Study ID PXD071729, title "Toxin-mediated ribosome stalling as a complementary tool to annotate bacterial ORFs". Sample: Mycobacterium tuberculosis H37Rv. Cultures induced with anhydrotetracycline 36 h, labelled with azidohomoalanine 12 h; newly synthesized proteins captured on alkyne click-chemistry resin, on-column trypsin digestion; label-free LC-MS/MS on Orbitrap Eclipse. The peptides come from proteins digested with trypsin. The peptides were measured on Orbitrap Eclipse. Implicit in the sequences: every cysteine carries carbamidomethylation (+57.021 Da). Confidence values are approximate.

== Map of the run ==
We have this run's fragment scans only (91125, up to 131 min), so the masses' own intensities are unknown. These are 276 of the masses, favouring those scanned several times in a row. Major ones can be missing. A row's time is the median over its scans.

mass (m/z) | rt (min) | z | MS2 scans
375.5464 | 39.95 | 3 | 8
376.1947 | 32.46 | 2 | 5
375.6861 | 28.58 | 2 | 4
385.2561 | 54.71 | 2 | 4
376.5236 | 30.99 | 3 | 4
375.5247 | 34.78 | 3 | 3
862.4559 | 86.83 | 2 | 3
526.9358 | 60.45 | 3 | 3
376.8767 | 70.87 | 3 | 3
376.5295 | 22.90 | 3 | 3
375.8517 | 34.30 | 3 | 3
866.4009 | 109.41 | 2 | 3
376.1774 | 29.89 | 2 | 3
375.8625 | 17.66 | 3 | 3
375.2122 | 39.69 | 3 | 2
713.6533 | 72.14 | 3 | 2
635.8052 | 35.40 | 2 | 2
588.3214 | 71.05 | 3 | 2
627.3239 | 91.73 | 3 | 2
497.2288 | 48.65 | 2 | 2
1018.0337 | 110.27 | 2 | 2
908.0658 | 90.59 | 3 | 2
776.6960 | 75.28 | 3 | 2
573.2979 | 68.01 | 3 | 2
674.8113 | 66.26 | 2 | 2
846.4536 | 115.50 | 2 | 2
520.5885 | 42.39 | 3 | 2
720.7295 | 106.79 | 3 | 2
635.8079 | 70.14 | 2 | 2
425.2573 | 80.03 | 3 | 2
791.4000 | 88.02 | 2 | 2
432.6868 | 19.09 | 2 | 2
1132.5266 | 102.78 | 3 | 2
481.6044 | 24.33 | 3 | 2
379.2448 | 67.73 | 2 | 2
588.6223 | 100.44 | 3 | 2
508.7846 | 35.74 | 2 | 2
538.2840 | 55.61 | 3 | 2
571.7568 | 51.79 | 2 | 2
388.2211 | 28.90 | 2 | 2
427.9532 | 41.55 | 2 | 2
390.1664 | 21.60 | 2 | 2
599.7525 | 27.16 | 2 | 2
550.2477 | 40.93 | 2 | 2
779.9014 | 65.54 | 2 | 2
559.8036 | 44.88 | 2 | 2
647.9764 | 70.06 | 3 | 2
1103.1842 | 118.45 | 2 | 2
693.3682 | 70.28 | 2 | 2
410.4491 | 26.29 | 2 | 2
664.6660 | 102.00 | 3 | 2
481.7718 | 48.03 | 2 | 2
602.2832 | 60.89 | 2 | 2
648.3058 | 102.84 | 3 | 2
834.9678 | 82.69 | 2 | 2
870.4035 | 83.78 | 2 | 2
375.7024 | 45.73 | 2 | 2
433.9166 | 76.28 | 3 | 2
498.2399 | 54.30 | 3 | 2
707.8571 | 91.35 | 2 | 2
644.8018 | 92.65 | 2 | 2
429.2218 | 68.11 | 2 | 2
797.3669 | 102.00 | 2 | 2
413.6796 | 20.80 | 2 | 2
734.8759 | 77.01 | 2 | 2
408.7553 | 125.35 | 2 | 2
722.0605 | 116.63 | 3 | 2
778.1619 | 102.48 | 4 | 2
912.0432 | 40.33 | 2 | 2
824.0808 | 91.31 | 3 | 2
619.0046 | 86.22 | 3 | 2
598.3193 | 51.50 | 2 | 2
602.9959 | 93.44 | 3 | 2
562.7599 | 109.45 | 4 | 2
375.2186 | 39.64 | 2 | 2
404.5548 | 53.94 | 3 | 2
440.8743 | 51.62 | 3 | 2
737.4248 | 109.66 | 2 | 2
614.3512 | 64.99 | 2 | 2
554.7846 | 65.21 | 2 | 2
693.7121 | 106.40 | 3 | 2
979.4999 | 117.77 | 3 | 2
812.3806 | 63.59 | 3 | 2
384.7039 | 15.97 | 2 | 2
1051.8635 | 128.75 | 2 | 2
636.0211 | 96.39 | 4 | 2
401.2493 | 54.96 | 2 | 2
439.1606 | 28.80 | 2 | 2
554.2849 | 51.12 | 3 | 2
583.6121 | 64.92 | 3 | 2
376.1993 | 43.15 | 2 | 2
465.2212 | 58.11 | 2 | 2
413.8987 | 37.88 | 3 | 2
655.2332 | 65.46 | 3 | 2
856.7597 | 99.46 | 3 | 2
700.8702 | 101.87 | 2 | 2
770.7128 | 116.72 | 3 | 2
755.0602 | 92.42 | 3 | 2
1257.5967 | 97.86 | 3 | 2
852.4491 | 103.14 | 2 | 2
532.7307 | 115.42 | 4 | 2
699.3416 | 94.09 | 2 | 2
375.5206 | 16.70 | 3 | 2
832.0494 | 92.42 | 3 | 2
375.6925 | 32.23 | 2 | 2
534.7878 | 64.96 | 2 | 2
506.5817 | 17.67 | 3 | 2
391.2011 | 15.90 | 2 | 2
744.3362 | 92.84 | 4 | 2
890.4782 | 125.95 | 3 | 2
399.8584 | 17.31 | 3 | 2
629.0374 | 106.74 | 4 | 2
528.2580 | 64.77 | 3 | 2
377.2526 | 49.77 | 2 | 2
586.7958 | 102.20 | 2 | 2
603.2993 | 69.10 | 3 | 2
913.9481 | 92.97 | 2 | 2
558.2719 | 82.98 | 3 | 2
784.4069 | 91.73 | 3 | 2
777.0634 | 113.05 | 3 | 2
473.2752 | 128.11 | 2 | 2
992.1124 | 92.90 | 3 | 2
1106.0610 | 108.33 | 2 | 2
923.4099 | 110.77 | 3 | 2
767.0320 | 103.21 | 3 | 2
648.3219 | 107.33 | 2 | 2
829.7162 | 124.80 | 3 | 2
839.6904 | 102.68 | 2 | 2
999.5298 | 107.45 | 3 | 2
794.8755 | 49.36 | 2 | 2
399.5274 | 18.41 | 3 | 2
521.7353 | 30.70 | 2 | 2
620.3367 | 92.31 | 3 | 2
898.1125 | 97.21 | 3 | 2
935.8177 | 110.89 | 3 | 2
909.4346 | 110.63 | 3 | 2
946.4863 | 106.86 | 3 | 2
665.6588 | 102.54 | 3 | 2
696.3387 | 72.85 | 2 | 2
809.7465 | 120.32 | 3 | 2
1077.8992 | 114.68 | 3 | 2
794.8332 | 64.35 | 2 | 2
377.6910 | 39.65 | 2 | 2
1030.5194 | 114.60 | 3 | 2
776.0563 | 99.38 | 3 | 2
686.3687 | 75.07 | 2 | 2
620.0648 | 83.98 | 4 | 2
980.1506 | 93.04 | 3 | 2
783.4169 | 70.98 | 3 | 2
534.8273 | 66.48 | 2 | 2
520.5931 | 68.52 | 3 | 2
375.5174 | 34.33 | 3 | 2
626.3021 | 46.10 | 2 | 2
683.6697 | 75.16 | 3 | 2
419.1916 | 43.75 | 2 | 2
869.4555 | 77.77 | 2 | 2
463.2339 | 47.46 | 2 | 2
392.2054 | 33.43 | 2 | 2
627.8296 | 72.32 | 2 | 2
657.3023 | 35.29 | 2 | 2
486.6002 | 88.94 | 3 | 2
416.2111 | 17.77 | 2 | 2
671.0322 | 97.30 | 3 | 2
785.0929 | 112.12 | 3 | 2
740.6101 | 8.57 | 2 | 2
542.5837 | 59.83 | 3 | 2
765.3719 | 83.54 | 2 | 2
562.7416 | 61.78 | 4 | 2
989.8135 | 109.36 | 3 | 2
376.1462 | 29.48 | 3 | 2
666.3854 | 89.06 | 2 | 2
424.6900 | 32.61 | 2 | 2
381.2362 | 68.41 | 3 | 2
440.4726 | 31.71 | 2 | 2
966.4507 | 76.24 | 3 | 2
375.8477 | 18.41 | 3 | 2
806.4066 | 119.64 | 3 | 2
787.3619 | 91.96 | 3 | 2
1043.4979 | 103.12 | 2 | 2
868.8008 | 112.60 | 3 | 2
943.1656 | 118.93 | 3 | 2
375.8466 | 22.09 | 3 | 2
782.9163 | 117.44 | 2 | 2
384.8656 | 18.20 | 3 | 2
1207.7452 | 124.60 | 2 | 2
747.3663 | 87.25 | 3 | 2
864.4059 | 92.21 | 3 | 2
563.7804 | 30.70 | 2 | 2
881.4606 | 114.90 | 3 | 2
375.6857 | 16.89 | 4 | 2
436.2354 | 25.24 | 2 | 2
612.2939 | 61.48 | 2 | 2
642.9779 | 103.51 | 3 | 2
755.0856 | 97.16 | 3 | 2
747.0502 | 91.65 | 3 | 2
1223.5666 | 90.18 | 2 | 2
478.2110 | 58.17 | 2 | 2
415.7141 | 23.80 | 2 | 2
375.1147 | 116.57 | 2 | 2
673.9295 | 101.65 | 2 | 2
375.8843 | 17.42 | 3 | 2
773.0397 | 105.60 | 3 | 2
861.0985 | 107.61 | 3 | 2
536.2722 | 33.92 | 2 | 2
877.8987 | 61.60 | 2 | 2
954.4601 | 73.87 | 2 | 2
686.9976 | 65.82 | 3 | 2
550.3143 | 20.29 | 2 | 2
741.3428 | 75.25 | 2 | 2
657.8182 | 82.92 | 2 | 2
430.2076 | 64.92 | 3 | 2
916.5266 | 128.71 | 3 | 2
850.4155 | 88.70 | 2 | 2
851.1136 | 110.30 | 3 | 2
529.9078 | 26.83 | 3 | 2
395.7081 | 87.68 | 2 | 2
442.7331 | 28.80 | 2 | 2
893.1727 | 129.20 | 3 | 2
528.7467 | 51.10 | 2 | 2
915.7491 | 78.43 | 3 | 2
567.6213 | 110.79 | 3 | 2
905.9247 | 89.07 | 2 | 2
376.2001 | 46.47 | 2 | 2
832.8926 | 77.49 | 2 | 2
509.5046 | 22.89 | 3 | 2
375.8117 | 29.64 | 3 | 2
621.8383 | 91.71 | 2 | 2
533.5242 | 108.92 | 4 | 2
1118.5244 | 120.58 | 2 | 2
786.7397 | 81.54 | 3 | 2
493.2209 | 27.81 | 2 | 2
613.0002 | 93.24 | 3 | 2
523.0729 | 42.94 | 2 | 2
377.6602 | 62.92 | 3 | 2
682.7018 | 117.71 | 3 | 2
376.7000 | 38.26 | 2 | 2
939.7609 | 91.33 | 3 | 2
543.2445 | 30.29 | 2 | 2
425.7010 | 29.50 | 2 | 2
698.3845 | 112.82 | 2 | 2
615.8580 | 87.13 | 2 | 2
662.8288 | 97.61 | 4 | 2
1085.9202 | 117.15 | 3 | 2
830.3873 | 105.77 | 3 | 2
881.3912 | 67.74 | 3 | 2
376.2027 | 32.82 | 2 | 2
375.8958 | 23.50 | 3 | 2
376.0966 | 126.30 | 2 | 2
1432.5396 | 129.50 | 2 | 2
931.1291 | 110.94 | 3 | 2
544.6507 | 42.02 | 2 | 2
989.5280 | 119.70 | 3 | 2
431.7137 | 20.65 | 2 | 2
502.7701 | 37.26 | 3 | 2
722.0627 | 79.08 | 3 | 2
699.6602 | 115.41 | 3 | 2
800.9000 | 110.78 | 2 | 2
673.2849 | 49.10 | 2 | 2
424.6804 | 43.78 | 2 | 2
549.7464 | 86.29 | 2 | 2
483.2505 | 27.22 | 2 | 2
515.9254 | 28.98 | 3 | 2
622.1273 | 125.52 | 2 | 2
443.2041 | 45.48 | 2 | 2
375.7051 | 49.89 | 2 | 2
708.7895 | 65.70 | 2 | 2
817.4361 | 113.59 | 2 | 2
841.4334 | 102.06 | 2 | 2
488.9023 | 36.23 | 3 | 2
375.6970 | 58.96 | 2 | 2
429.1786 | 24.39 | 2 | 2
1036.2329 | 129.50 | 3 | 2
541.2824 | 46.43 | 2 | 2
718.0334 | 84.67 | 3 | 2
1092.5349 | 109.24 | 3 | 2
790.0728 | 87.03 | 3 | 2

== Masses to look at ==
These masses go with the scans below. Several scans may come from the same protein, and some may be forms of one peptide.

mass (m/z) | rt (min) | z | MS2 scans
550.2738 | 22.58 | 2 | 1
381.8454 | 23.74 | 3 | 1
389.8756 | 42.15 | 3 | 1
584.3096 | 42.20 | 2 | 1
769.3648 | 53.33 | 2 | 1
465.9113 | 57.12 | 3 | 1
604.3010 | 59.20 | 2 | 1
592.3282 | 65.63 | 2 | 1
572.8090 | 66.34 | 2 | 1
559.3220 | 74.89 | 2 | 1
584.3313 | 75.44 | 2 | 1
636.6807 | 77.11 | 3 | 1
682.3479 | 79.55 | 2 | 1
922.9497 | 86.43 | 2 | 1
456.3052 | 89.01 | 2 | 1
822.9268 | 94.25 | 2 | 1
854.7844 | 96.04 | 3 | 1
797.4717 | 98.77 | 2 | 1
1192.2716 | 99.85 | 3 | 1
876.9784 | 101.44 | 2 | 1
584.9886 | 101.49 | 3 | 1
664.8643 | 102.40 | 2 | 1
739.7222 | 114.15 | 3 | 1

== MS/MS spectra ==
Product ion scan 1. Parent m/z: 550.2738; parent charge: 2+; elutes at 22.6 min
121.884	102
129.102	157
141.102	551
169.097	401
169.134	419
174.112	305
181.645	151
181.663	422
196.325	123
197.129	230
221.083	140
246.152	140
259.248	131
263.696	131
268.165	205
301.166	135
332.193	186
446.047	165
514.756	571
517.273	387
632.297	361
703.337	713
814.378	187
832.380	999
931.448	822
Peak annotations: y3 +GQK (332.19) | y6 +AGG (517.27) | y7 +D (632.30) | y8 +A (703.34) | y9 +E (832.38) | y10 +V (931.45) | y11^2 +P (514.76) | b2 +AP (169.10) | b3 +V (268.17) | y1-H2O (129.10) | a2 (141.10) | internal PV-CO (169.13) | internal PV (197.13)
Interpretation: APVEADAGGGQK
Probability: 99%

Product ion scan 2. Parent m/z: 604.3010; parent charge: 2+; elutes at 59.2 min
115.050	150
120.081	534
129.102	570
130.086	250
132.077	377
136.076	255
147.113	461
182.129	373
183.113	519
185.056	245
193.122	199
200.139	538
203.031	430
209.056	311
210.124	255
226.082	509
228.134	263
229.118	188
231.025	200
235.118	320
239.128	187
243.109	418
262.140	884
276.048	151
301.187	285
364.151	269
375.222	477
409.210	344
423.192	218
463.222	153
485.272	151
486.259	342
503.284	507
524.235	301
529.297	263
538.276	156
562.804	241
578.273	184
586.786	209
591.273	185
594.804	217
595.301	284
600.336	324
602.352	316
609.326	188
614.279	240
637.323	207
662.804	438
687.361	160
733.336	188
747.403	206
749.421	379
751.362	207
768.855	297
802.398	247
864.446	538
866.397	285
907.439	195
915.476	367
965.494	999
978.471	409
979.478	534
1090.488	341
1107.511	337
Peak annotations: y1 +K (147.11) | y2 +D (262.14) | y3 +I (375.22) | y4 +Q (503.28) | y5 +V (602.35) | y6 +F (749.42) | y7 +D (864.45) | y8 +T (965.49) | b2 +NQ (243.11) | y1-H2O (129.10) | y1-NH3 (130.09) | y4-H2O (485.27) | y4-NH3 (486.26) | y9-H2O^2 (538.28) | b2-NH3 (226.08) | parent-H2O^2 (595.30) | internal TDF (364.15) | internal TDFV (463.22) | immonium F (120.08)
Interpretation: NQTDFVQIDK
Probability: 99%
Probable second peptide in the scan: QVLDNLTM[Oxidation]EK (2+, m/z 603.81): b2 (228.13) | y3 (423.19) | y5 (637.32) | y6 (751.36) | y7 (866.40) | y8 (979.48)

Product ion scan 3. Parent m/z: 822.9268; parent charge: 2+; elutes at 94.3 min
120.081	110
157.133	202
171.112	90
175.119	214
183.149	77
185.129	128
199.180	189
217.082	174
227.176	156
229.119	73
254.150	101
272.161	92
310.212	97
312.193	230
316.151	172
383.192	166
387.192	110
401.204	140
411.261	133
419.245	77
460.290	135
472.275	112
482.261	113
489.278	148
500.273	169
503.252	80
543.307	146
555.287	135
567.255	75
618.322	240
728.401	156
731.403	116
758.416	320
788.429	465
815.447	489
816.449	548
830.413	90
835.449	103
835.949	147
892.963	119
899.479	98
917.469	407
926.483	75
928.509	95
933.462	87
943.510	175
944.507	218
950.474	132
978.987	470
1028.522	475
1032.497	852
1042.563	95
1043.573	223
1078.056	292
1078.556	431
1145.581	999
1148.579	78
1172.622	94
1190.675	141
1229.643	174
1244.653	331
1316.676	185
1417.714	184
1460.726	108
Peak annotations: y1 +R (175.12) | y4 +LNS (489.28) | y5 +E (618.32) | y6 +L (731.40) | y7 +G (788.43) | y8 +E (917.47) | y9 +D (1032.50) | y10 +L (1145.58) | y11 +V (1244.65) | y13 +SE (1460.73) | b2 +AL (185.13) | b3 +S (272.16) | b4 +E (401.20) | b5 +V (500.27) | b3-H2O (254.15) | b4-H2O (383.19) | b5-H2O (482.26) | a2 (157.13) | internal SEV (316.15)
Interpretation: ALSEVLDEGLELNSR
Probability: 99%
Probable second peptide in the scan: ILTSGEVQPAIDMLR (2+, m/z 821.95): b2 (227.18) | y3 (419.25) | b5 (472.28) | y7 (815.45) | y8 (943.51)

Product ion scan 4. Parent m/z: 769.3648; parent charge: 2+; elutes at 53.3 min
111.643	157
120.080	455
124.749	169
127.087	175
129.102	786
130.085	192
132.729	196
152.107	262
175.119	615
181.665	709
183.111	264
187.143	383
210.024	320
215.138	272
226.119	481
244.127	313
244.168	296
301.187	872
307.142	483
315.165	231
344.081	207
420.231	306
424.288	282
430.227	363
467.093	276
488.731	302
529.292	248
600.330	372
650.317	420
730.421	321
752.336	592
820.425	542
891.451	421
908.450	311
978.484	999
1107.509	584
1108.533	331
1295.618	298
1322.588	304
Peak annotations: y2 +CK (307.14) | y3 +I (420.23) | y5 +TE (650.32) | y7 +AV (820.43) | y8 +A (891.45) | y9 +S (978.48) | y12 +DDN (1322.59) | b2 +LT (215.14) | y1-H2O (129.10) | y1-NH3 (130.09) | a2 (187.14)
Interpretation: LTDDNSAAVTEICK selected as M+1
Probability: 99%

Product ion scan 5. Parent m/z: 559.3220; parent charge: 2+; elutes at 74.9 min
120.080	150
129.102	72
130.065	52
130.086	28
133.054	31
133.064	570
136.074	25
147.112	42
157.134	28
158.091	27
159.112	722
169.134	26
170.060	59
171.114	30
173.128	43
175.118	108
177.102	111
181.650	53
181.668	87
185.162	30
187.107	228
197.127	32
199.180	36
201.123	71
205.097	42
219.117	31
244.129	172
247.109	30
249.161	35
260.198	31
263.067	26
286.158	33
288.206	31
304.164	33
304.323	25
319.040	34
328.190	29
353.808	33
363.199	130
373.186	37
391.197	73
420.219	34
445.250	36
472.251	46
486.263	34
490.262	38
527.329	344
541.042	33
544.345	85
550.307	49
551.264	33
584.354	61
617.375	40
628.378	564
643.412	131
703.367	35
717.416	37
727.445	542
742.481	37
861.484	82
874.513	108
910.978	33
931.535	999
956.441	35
Peak annotations: y1 +R (175.12) | y5 (527.33) | y6 +T (628.38) | y7 +V (727.45) | y8 +F (874.51) | y9 +G (931.54) | b2 +SV (187.11) | b3 +G (244.13) | b4 +F (391.20) | b5 +V (490.26) | y1-NH3 (158.09) | b4-H2O (373.19) | b5-H2O (472.25) | a2 (159.11) | a4 (363.20) | internal PV-CO (169.13) | internal VT-CO (173.13) | internal GF-CO (177.10) | internal PV (197.13) | internal VT (201.12) | internal GF (205.10) | internal VGF (304.16) | immonium F (120.08)
Interpretation: SVGFVTPVGVR
Probability: 99%

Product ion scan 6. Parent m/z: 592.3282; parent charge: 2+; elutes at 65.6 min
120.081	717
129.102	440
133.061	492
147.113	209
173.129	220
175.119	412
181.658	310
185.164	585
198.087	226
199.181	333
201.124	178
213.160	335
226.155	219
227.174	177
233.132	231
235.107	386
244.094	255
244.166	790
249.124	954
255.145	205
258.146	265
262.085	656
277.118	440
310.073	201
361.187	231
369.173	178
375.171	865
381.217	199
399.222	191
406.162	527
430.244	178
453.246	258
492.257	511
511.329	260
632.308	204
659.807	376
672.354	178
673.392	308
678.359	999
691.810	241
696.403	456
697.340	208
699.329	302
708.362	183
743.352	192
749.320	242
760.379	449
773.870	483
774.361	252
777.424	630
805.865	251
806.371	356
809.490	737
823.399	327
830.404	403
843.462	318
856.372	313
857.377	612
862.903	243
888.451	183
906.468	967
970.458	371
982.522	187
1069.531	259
Peak annotations: y1 +K (147.11) | y2 +P (244.17) | y5 +PGI (511.33) | y7 +AN (696.40) | y8 +I (809.49) | b2 +M[Oxidation]N (262.09) | b3 +I (375.17) | y1-H2O (129.10) | y2-H2O (226.16) | b2-CH4SO (198.09)
Interpretation: M[Oxidation]NIIANPGIPK
Probability: 99%
Probable second peptide in the scan: FEEVSVGYPR (2+, m/z 591.79): y1 (175.12) | b2 (277.12) | b3 (406.16) | y4 (492.26) | y6 (678.36) | y7 (777.42) | y8 (906.47)

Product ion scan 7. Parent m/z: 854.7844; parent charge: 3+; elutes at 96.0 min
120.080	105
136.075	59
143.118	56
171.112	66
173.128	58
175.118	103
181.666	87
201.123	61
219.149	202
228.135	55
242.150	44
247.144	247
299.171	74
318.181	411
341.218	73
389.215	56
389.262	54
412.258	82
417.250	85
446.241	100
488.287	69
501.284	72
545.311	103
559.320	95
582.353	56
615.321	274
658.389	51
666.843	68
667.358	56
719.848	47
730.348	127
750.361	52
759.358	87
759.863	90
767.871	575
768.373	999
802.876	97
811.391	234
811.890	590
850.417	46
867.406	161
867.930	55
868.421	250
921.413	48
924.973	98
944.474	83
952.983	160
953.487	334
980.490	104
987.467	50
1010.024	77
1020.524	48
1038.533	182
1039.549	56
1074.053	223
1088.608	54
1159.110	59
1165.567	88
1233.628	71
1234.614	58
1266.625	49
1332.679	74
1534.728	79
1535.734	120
Peak annotations: y1 +R (175.12) | y7 (615.32) | y8 +D (730.35) | y9 +H (867.41) | y10 +L (980.49) | y12 +GQ (1165.57) | y13 +T (1266.63) | y16 +PGN (1534.73) | y16^2 (767.87) | y17^2 +S (811.39) | y18^2 +L (867.93) | y20^2 +GL (952.98) | b2 +FV (247.14) | b3 +A (318.18) | b4 +V (417.25) | b5 +A (488.29) | b6 +G (545.31) | b7 +I (658.39) | b25^2 (1159.11) | y16-NH3^2 (759.36) | y17-NH3^2 (802.88) | y20-NH3^2 (944.47) | a2 (219.15) | internal VA-CO (143.12) | internal VA (171.11) | internal LS-CO (173.13) | internal LS (201.12) | internal VAG (228.14) | internal QL (242.15) | internal GQL (299.17) | internal VAVA (341.22) | immonium F (120.08) | y16-NH3^2 iso1 (759.86) | y16^2 iso1 (768.37) | y20^2 iso1 (953.49) | y16 iso1 (1535.73)
Interpretation: FVAVAGIGLLSPGNTGQLHDGGPSAAR
Probability: 99%

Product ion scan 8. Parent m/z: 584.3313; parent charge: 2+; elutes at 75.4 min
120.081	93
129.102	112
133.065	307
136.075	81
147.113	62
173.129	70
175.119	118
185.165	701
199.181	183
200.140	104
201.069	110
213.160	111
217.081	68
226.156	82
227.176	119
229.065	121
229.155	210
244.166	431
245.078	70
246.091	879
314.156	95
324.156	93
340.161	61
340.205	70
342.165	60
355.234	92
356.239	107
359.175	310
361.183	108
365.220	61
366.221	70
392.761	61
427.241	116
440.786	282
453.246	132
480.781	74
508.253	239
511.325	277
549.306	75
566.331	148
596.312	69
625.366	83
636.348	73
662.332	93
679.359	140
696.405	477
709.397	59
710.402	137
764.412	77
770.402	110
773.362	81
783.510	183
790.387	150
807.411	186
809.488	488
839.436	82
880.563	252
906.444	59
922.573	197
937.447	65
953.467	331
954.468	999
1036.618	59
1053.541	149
Compared with scan 6, this peptide measures about 15.99 Da lighter. The peaks in common include that scan's y1, y2, y5, y7 and y8. Shifted by that mass: scan 6's b2 to 246.09, b3 to 359.18.
Peak annotations: y1 +K (147.11) | y2 +P (244.17) | y5 +PGI (511.33) | y6 +N (625.37) | y7 +A (696.41) | y8 +I (809.49) | y9 +I (922.57) | y10 +N (1036.62) | b2 +MN (246.09) | b3 +I (359.18) | y1-H2O (129.10) | y2-H2O (226.16) | b2-NH3 (229.07) | internal ANPG (340.16) | internal PGIP (365.22)
Interpretation: MNIIANPGIPK
Probability: 99%

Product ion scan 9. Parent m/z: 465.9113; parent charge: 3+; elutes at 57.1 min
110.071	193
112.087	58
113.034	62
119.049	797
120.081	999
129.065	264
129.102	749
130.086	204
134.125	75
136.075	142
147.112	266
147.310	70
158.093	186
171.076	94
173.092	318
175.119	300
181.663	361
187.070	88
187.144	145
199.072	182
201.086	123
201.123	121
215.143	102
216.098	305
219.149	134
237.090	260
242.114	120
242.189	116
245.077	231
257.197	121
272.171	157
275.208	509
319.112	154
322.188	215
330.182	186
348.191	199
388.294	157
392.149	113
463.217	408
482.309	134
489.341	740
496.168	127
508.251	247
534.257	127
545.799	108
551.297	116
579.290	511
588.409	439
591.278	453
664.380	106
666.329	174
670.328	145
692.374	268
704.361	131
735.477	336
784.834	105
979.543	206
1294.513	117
Peak annotations: y1 +K (147.11) | y4 +GSG (348.19) | y5 +N[Deamidated] (463.22) | y6 +A (534.26) | y7 +G (591.28) | y8 +I (704.36) | b2 +AG (129.07) | b5 +EHL (508.25) | b6 +A (579.29) | b7 +I (692.37) | y1-H2O (129.10) | y1-NH3 (130.09) | y4-H2O (330.18) | a6 (551.30) | a7 (664.38) | internal HLA (322.19) | immonium H (110.07)
Interpretation: AGEHLAIIGAN[Deamidated]GSGK
Probability: 99%

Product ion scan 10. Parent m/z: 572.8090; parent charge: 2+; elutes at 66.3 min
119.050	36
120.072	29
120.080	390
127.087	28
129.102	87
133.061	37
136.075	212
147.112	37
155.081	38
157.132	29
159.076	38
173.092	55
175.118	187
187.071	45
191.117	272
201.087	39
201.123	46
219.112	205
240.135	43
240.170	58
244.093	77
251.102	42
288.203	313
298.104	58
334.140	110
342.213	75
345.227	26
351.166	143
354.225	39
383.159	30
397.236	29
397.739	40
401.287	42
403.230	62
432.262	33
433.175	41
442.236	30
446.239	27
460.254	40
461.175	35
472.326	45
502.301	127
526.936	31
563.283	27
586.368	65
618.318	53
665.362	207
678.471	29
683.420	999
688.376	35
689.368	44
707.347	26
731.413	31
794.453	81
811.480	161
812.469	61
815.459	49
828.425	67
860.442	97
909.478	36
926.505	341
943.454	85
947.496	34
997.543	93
Peak annotations: y1 +R (175.12) | y2 +L (288.20) | y3 +I (401.29) | y4 +A (472.33) | y5 +N (586.37) | y6 +P (683.42) | y6^2 (342.21) | y7 +Q (811.48) | y8 +D (926.51) | y9 +A (997.54) | b2 +FA (219.11) | b3 +D (334.14) | y7-NH3 (794.45) | y8-NH3 (909.48) | a2 (191.12) | internal AD-CO (159.08) | internal AD (187.07) | internal DQ (244.09) | immonium F (120.08)
Interpretation: FADQPNAILR
Probability: 99%
Probable second peptide in the scan: EADYYVDLR (2+, m/z 572.27): b2 (201.09) | y3 (403.23) | y4 (502.30) | y5 (665.36) | y6 (828.43) | y7 (943.45)

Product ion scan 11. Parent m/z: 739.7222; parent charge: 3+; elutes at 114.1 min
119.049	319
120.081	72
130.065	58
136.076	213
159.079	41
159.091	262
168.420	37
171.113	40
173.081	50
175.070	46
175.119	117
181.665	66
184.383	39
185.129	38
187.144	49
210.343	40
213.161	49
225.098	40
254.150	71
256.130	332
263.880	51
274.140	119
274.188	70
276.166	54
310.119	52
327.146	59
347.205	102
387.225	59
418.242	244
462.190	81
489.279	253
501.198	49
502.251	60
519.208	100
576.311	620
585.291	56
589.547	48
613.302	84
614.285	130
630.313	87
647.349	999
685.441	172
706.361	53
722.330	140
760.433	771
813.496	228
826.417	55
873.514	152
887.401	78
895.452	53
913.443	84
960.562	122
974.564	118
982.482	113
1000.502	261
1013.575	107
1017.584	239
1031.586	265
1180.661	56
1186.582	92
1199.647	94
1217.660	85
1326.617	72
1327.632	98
Peak annotations: y1 +R (175.12) | y2 +T (276.17) | y3 +A (347.21) | y4 +A (418.24) | y5 +A (489.28) | y6 +S (576.31) | y7 +A (647.35) | y8 +L (760.43) | y9 +L (873.51) | y10 +T (974.56) | y11 +G (1031.59) | y12 +W (1217.66) | b2 +SS (175.07) | b3 +V (274.14) | b4 +L (387.23) | b5 +D (502.25) | b6 +Q (630.31) | b9 +EQL (1000.50) | b10 +W (1186.58) | y11-H2O (1013.58) | y12-H2O (1199.65) | b3-H2O (256.13) | b9-H2O (982.48) | b12-NH3 (1327.63) | internal LA (185.13) | internal VL (213.16) | internal DQEQ (501.20) | immonium W (159.09)
Interpretation: SSVLDQEQLWGTLLASAAATR
Probability: 99%

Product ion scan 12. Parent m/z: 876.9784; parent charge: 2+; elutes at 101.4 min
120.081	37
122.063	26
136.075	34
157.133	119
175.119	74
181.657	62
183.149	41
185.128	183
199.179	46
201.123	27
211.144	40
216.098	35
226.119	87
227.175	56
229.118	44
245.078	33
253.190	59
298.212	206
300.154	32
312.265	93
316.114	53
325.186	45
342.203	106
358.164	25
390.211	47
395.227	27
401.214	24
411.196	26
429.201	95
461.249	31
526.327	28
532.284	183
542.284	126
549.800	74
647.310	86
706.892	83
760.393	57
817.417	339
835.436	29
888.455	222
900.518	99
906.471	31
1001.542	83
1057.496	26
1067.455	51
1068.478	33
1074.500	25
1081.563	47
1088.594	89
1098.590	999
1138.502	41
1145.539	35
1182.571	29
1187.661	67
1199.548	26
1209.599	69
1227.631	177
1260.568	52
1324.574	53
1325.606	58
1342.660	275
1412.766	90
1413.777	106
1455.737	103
Peak annotations: y1 +R (175.12) | y3 +SQ (390.21) | y4 +A (461.25) | y5 +A (532.28) | y6 +D (647.31) | y7 +L (760.39) | y8 +G (817.42) | y9 +A (888.46) | y10 +L (1001.54) | y11 +P (1098.59) | y11^2 (549.80) | y12 +E (1227.63) | y13 +D (1342.66) | y14 +L (1455.74) | b2 +AL (185.13) | b3 +I (298.21) | b5 +LD (526.33) | y11-NH3 (1081.56) | a2 (157.13) | internal PL-CO (183.15) | internal LI-CO (199.18) | internal LD-CO (201.12) | internal PL (211.14) | internal SQ (216.10) | internal LI (227.18) | internal LD (229.12) | internal DE (245.08) | internal LDA (300.15) | internal ILD (342.20) | internal LDE (358.16)
Interpretation: ALILDEPLAGLDAASQR
Probability: 99%

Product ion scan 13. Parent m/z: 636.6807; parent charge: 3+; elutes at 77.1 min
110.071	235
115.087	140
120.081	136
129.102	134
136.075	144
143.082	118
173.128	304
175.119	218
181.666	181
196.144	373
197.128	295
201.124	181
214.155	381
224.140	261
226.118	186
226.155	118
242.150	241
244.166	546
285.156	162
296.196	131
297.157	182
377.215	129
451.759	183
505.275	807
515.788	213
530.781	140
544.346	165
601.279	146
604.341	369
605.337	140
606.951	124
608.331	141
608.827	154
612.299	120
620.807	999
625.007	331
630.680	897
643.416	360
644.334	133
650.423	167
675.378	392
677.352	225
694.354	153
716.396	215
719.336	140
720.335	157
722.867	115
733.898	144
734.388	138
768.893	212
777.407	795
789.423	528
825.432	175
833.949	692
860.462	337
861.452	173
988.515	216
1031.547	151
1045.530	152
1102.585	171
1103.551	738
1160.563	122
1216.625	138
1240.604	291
Peak annotations: y1 +R (175.12) | y3 +TT (377.22) | y4 +Q (505.28) | y5 +V (604.34) | y6 +A (675.38) | y7 +N (789.42) | y8 +A (860.46) | y9 +Q (988.52) | y10 +D (1103.55) | y11 +H (1240.60) | y11^2 (620.81) | y12^2 +I (677.35) | y13^2 +L (733.90) | y14^2 +S (777.41) | y15^2 +I (833.95) | b2 +QL (242.15) | y11-NH3^2 (612.30) | y14-NH3^2 (768.89) | y15-NH3^2 (825.43) | b2-H2O (224.14) | b6-H2O (650.42) | b8-H2O^2 (451.76) | b9-NH3 (1031.55) | b9-H2O^2 (515.79) | b10-NH3 (1102.59) | b11-NH3 (1216.63) | b11-H2O^2 (608.33) | b11-NH3^2 (608.83) | b12-NH3^2 (644.33) | a2 (214.16) | parent-H2O^3 (630.68) | internal IS-CO (173.13) | internal IS (201.12) | internal NAV (285.16) | immonium H (110.07)
Interpretation: QLISLIHDQANAVQTTR
Probability: 99%

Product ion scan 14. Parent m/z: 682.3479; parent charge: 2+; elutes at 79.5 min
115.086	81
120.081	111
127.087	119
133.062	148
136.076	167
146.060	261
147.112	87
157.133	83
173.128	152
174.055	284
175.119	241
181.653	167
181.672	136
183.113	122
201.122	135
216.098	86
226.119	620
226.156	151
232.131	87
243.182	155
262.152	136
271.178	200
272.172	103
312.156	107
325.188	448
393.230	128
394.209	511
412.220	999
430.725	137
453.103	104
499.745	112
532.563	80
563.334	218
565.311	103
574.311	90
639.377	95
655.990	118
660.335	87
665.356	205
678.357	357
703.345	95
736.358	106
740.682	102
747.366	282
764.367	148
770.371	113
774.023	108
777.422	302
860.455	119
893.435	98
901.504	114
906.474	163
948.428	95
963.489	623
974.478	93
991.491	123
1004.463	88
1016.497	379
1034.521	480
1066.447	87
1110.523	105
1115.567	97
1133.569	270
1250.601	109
Peak annotations: y1 +R (175.12) | y3 +FA (393.23) | y5 +AV (563.33) | y6 +D (678.36) | y7 +V (777.42) | y8 +E (906.47) | y9 +G (963.49) | y10 +A (1034.52) | y12 +SE (1250.60) | b2 +LS (201.12) | y6-H2O (660.34) | y10-H2O (1016.50) | b2-H2O (183.11) | b3-H2O (312.16) | a2 (173.13) | immonium F (120.08)
Interpretation: LSEAGEVDAVFAR
Probability: 99%

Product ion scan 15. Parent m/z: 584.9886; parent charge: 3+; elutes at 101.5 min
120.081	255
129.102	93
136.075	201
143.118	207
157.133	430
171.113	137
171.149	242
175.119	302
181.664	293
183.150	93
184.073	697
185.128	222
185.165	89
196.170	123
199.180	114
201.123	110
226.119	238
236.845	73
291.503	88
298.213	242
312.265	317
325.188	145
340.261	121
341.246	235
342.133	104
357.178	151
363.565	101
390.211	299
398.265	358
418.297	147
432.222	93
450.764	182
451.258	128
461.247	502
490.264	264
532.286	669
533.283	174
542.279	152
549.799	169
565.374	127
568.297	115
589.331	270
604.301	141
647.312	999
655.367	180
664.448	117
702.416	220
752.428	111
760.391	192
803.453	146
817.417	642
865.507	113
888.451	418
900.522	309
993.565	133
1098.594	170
Same neutral mass as scan 12, in a different charge state and at about the same time. Shared peaks include scan 12's y4, y5, y6, y7, y8, y9, y11 and y11^2.
Peak annotations: y1 +R (175.12) | y3 +SQ (390.21) | y4 +A (461.25) | y5 +A (532.29) | y6 +D (647.31) | y7 +L (760.39) | y8 +G (817.42) | y9 +A (888.45) | y11 +PL (1098.59) | y11^2 (549.80) | b2 +AL (185.13) | b3 +I (298.21) | b6 +LDE (655.37) | b7 +P (752.43) | b8 +L (865.51) | b10 +AG (993.57) | a2 (157.13) | internal GL-CO (143.12) | internal GL (171.11) | internal LIL (340.26) | internal AGLD (357.18)
Interpretation: ALILDEPLAGLDAASQR
Probability: 99%

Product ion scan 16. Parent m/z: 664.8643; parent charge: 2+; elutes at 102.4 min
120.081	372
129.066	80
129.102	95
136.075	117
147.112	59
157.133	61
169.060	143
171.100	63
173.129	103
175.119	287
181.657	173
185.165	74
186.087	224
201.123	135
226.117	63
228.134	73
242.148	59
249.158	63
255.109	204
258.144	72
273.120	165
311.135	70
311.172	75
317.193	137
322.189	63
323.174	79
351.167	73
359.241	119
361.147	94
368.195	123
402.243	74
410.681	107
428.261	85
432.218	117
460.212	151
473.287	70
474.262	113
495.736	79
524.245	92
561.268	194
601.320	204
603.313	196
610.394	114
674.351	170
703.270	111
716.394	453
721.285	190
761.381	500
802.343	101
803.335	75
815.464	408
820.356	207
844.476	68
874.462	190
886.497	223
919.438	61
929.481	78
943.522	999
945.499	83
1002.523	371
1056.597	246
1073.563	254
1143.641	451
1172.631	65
Peak annotations: y1 +R (175.12) | y3 +AL (359.24) | y4 +D (474.26) | y5 +E (603.31) | y6 +I (716.39) | y7 +V (815.46) | y8 +A (886.50) | y9 +G (943.52) | y10 +L (1056.60) | y11 +S (1143.64) | b2 +GQ (186.09) | b3 +S (273.12) | b2-NH3 (169.06) | b3-H2O (255.11) | b4-H2O (368.20) | internal GA (129.07) | internal SL-CO (173.13) | internal SL (201.12) | internal GAV (228.13) | internal LGA (242.15) | internal SLG (258.14)
Interpretation: GQSLGAVIEDALR
Probability: 99%

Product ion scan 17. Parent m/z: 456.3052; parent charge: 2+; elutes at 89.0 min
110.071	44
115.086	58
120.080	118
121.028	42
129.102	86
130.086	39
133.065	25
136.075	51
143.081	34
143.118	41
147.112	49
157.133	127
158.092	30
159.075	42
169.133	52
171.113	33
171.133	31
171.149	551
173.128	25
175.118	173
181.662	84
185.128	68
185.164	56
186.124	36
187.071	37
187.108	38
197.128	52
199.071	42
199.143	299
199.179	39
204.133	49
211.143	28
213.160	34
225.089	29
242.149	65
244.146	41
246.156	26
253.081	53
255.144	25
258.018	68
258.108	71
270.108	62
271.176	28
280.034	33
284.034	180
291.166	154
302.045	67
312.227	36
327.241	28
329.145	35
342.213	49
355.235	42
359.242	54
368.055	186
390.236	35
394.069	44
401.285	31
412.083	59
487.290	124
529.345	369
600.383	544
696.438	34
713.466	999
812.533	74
Peak annotations: y1 +R (175.12) | y2 +A (246.16) | y3 +L (359.24) | y5 +GL (529.35) | y6 +A (600.38) | y7 +L (713.47) | y8 +V (812.53) | b2 +VV (199.14) | b3 +L (312.23) | y1-NH3 (158.09) | y3-NH3 (342.21) | y7-NH3 (696.44) | a2 (171.15) | internal GL-CO (143.12) | internal LA-CO (157.13) | internal GL (171.11) | internal LA (185.13) | internal VL-CO (185.16) | internal VL (213.16) | internal LAG (242.15) | internal LAGL (355.24)
Interpretation: VVLAGLLAR
Probability: 99%

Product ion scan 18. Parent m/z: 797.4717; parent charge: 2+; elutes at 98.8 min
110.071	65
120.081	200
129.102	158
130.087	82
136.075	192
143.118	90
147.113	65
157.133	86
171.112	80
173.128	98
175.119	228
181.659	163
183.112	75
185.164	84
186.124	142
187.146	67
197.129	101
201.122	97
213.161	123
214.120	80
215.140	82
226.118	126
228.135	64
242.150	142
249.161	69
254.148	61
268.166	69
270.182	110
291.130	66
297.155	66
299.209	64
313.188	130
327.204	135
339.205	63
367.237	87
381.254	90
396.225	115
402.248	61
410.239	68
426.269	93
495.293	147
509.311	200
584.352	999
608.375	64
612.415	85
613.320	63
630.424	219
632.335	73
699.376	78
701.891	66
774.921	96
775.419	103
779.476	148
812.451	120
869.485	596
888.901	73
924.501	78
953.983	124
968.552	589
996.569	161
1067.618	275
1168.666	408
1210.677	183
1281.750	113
Peak annotations: y1 +R (175.12) | y6 (584.35) | y7 +D (699.38) | y8 +L (812.45) | y9 +G (869.49) | y10 +V (968.55) | y11 +V (1067.62) | y12 +T (1168.67) | y13 +L (1281.75) | b2 +VA (171.11) | b3 +A (242.15) | b4 +A (313.19) | b5 +L (426.27) | b6-H2O (509.31) | b7-H2O (608.38) | a2 (143.12) | internal TV-CO (173.13) | internal TV-H2O (183.11) | internal LT-CO (187.15) | internal LT-H2O (197.13) | internal TV (201.12) | internal AAA (214.12) | internal LT (215.14) | internal VGL (270.18) | internal AAAL (327.20) | internal PALGA (410.24)
Interpretation: VAAALTVVGLDPALGAR
Probability: 99%

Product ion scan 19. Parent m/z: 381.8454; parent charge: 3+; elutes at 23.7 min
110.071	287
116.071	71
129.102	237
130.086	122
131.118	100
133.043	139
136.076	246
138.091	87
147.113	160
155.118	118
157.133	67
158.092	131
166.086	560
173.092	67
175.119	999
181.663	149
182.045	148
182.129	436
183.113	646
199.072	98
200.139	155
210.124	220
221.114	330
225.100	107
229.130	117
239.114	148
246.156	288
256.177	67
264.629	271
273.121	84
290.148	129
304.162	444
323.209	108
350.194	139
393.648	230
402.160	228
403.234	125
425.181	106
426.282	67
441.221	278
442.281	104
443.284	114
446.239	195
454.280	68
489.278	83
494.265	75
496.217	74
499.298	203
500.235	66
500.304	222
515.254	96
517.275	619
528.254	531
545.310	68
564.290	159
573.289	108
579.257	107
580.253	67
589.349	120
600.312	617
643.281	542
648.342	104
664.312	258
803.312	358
Peak annotations: y1 +R (175.12) | y2 +E (304.16) | y3 +H (441.22) | y3^2 (221.11) | y4 +S (528.25) | y4^2 (264.63) | y5 +D (643.28) | y6 +C (803.31) | y6^2 (402.16) | y1-NH3 (158.09) | y6-NH3^2 (393.65) | b2-H2O (210.12) | b3-H2O (323.21) | a2 (200.14) | immonium H (110.07) | immonium C(cam) (133.04)
Interpretation: QVLCDSHER
Probability: 99%

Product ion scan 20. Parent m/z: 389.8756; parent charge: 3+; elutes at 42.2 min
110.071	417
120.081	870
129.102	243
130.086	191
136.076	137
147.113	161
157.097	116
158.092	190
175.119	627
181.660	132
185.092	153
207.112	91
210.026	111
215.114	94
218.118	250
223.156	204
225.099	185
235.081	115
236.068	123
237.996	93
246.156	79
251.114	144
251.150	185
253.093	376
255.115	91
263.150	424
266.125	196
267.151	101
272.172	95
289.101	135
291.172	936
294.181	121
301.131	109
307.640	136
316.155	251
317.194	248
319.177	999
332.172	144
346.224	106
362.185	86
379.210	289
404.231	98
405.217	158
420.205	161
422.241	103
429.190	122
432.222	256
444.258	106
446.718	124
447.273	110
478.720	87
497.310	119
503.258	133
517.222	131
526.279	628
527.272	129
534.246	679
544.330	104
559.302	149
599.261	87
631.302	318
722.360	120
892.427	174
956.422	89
Peak annotations: y1 +R (175.12) | y2 +A (246.16) | y3 +A (317.19) | y4 +D (432.22) | y5 +A (503.26) | b2 +HI (251.15) | y1-NH3 (158.09) | b3-H2O (346.22) | b4-H2O (447.27) | a2 (223.16) | immonium H (110.07)
Interpretation: HILTEAADAAR
Probability: 99%

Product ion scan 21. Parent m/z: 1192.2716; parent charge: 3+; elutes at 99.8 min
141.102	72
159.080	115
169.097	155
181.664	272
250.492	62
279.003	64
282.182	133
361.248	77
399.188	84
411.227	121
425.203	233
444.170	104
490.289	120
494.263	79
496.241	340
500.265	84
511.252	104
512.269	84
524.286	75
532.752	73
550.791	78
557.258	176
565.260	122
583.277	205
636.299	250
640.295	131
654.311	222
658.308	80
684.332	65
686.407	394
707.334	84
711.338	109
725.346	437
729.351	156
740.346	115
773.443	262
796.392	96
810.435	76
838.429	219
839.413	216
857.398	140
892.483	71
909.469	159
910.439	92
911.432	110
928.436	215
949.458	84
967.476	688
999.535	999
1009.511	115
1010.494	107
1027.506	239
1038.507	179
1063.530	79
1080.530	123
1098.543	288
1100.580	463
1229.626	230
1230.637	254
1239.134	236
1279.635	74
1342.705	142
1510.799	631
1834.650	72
Peak annotations: y3 +TLK (361.25) | y4 +E (490.29) | y6 +PV (686.41) | y7 +S (773.44) | y9 +PE (999.54) | y9^2 (500.27) | y10 +T (1100.58) | y10^2 (550.79) | y11 +E (1229.63) | y12 +L (1342.71) | y14 +PA (1510.80) | y24^2 (1239.13) | b4 (444.17) | b5 +L (557.26) | b6 +T (658.31) | b7 +A (729.35) | b8 +Q (857.40) | b9 +A (928.44) | b10 +V (1027.51) | b11 +A (1098.54) | y24-NH3^2 (1230.64) | b6-H2O (640.30) | b7-H2O (711.34) | b9-H2O (910.44) | b11-H2O (1080.53) | internal AP-CO (141.10) | internal AP (169.10) | internal PAL (282.18) | internal PTEA (399.19) | internal PPTE (425.20) | internal PPTEA (496.24) | internal PALET (512.27)
Interpretation: AEDQLTAQAVAPPTEASAALEPALETPESPVETLK
Probability: 99%

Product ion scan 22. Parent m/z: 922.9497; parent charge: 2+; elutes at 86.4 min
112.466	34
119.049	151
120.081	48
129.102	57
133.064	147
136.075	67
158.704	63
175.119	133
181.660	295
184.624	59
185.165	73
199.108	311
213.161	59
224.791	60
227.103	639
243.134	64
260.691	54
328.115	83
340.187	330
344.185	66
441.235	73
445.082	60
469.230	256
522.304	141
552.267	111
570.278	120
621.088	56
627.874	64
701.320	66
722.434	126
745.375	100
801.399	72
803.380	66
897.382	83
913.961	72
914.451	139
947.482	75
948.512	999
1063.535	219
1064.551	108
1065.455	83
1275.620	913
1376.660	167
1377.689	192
Peak annotations: y1 +R (175.12) | y4 +YLA (522.30) | y8 (948.51) | y9 +D (1063.54) | y11 +PD (1275.62) | y12 +T (1376.66) | b2 +PE (227.10) | b3 +L (340.19) | b4 +E (469.23) | b5 +T (570.28) | b8 +PDD (897.38) | b5-H2O (552.27) | a2 (199.11) | a4 (441.24) | internal EL (243.13) | internal PDD (328.12) | immonium Y (136.08)
Interpretation: PELETPDDPESIYLAR
Probability: 99%

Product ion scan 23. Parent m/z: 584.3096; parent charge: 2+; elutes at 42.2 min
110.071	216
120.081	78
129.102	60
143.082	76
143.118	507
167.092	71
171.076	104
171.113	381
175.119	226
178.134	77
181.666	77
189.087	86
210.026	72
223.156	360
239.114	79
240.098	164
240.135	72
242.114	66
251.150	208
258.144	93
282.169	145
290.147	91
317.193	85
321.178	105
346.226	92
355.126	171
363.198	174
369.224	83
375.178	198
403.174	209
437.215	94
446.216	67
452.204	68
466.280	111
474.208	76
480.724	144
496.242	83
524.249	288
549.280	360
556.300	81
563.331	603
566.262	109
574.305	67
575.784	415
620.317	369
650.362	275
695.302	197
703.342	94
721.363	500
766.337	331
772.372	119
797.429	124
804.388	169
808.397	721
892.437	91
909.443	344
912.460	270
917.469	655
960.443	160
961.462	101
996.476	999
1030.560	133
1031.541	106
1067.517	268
Same neutral mass as scan 20, in a different charge state and at about the same time. Recurring here: scan 20's b2, y1 and y3.
Peak annotations: y1 +R (175.12) | y3 +AA (317.19) | y6 +AAD (574.31) | y7 +E (703.34) | y8 +T (804.39) | y9 +L (917.47) | y10 +I (1030.56) | b2 +HI (251.15) | b3-H2O (346.23) | a2 (223.16) | immonium H (110.07)
Interpretation: HILTEAADAAR
Probability: 99%
Probable second peptide in the scan: QQDFSPPPPR (2+, m/z 584.79): y3 (369.22) | y4 (466.28) | y5 (563.33) | y6 (650.36) | y7 (797.43) | y8 (912.46)

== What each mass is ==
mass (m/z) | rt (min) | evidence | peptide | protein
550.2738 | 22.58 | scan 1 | APVEADAGGGQK | espA
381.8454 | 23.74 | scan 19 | QVLCDSHER | lprO
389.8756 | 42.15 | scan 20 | HILTEAADAAR | thyX
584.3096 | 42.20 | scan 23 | HILTEAADAAR | thyX
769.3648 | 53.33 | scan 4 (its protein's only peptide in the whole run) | LTDDNSAAVTEICK selected as M+1 | Probable transcriptional regulatory protein (Probably LuxR/UhpA-family) (O53720) (rests on one peptide)
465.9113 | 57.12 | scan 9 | AGEHLAIIGAN[Deamidated]GSGK | Rv2326c
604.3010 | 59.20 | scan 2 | NQTDFVQIDK | Rv0480c
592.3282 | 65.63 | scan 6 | M[Oxidation]NIIANPGIPK | ahpD
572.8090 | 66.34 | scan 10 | FADQPNAILR | thyX
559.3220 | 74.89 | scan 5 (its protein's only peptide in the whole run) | SVGFVTPVGVR | Conserved protein (I6Y9E8) (rests on one peptide)
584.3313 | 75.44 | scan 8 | MNIIANPGIPK | ahpD
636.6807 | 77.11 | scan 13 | QLISLIHDQANAVQTTR | espA
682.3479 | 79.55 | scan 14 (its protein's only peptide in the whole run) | LSEAGEVDAVFAR | Probable transcriptional regulatory protein (Probably LuxR/UhpA-family) (O53720) (rests on one peptide)
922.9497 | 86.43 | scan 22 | PELETPDDPESIYLAR | Uncharacterized protein (O06300)
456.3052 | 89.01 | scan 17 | VVLAGLLAR | Rv2326c
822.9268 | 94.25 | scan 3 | ALSEVLDEGLELNSR | vapB31
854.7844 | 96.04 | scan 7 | FVAVAGIGLLSPGNTGQLHDGGPSAAR | lprO
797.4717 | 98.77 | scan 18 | VAAALTVVGLDPALGAR | Rv2326c
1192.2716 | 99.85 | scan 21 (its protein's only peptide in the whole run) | AEDQLTAQAVAPPTEASAALEPALETPESPVETLK | relA (rests on one peptide)
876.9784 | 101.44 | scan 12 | ALILDEPLAGLDAASQR | Rv2326c
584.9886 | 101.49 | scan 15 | ALILDEPLAGLDAASQR | Rv2326c
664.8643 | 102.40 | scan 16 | GQSLGAVIEDALR | vapB31 (or a close relative)
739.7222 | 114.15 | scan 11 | SSVLDQEQLWGTLLASAAATR | ahpD

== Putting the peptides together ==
- Scans 1 and 13: 2 peptides of ESX-1 secretion-associated protein EspA (espA, P9WJE1). These scans cover residues 83-99 and 374-385 of its 392 residues.
- Scans 3 and 16: 2 peptides of Antitoxin VapB31 (vapB31, O53811). These scans cover residues 23-35 and 70-84 of its 85 residues. 1 of the peptides could also come from a close relative.
- Scans 4 and 14: 2 peptides of Probable transcriptional regulatory protein (Probably LuxR/UhpA-family) (Rv0386, O53720). These scans cover residues 364-377 and 512-524 of its 1085 residues.
- Scans 6, 8 and 11: 2 peptides of Alkyl hydroperoxide reductase AhpD (ahpD, P9WQB5). These scans cover residues 27-47 and 104-114 of its 177 residues.
- Scans 7 and 19: 2 peptides of Possible lipoprotein LprO (lprO, O07423). These scans cover residues 254-280 and 352-360 of its 369 residues.
- Scans 9, 12, 15, 17 and 18: 4 peptides of Uncharacterized ABC transporter ATP-binding protein Rv2326c (Rv2326c, P9WQI7). These scans cover residues 277-291, 586-602, 615-623 and 627-643 of its 697 residues.
- Scans 10, 20 and 23: 2 peptides of Flavin-dependent thymidylate synthase (thyX, P9WG57). These scans cover residues 130-140 and 154-163 of its 250 residues.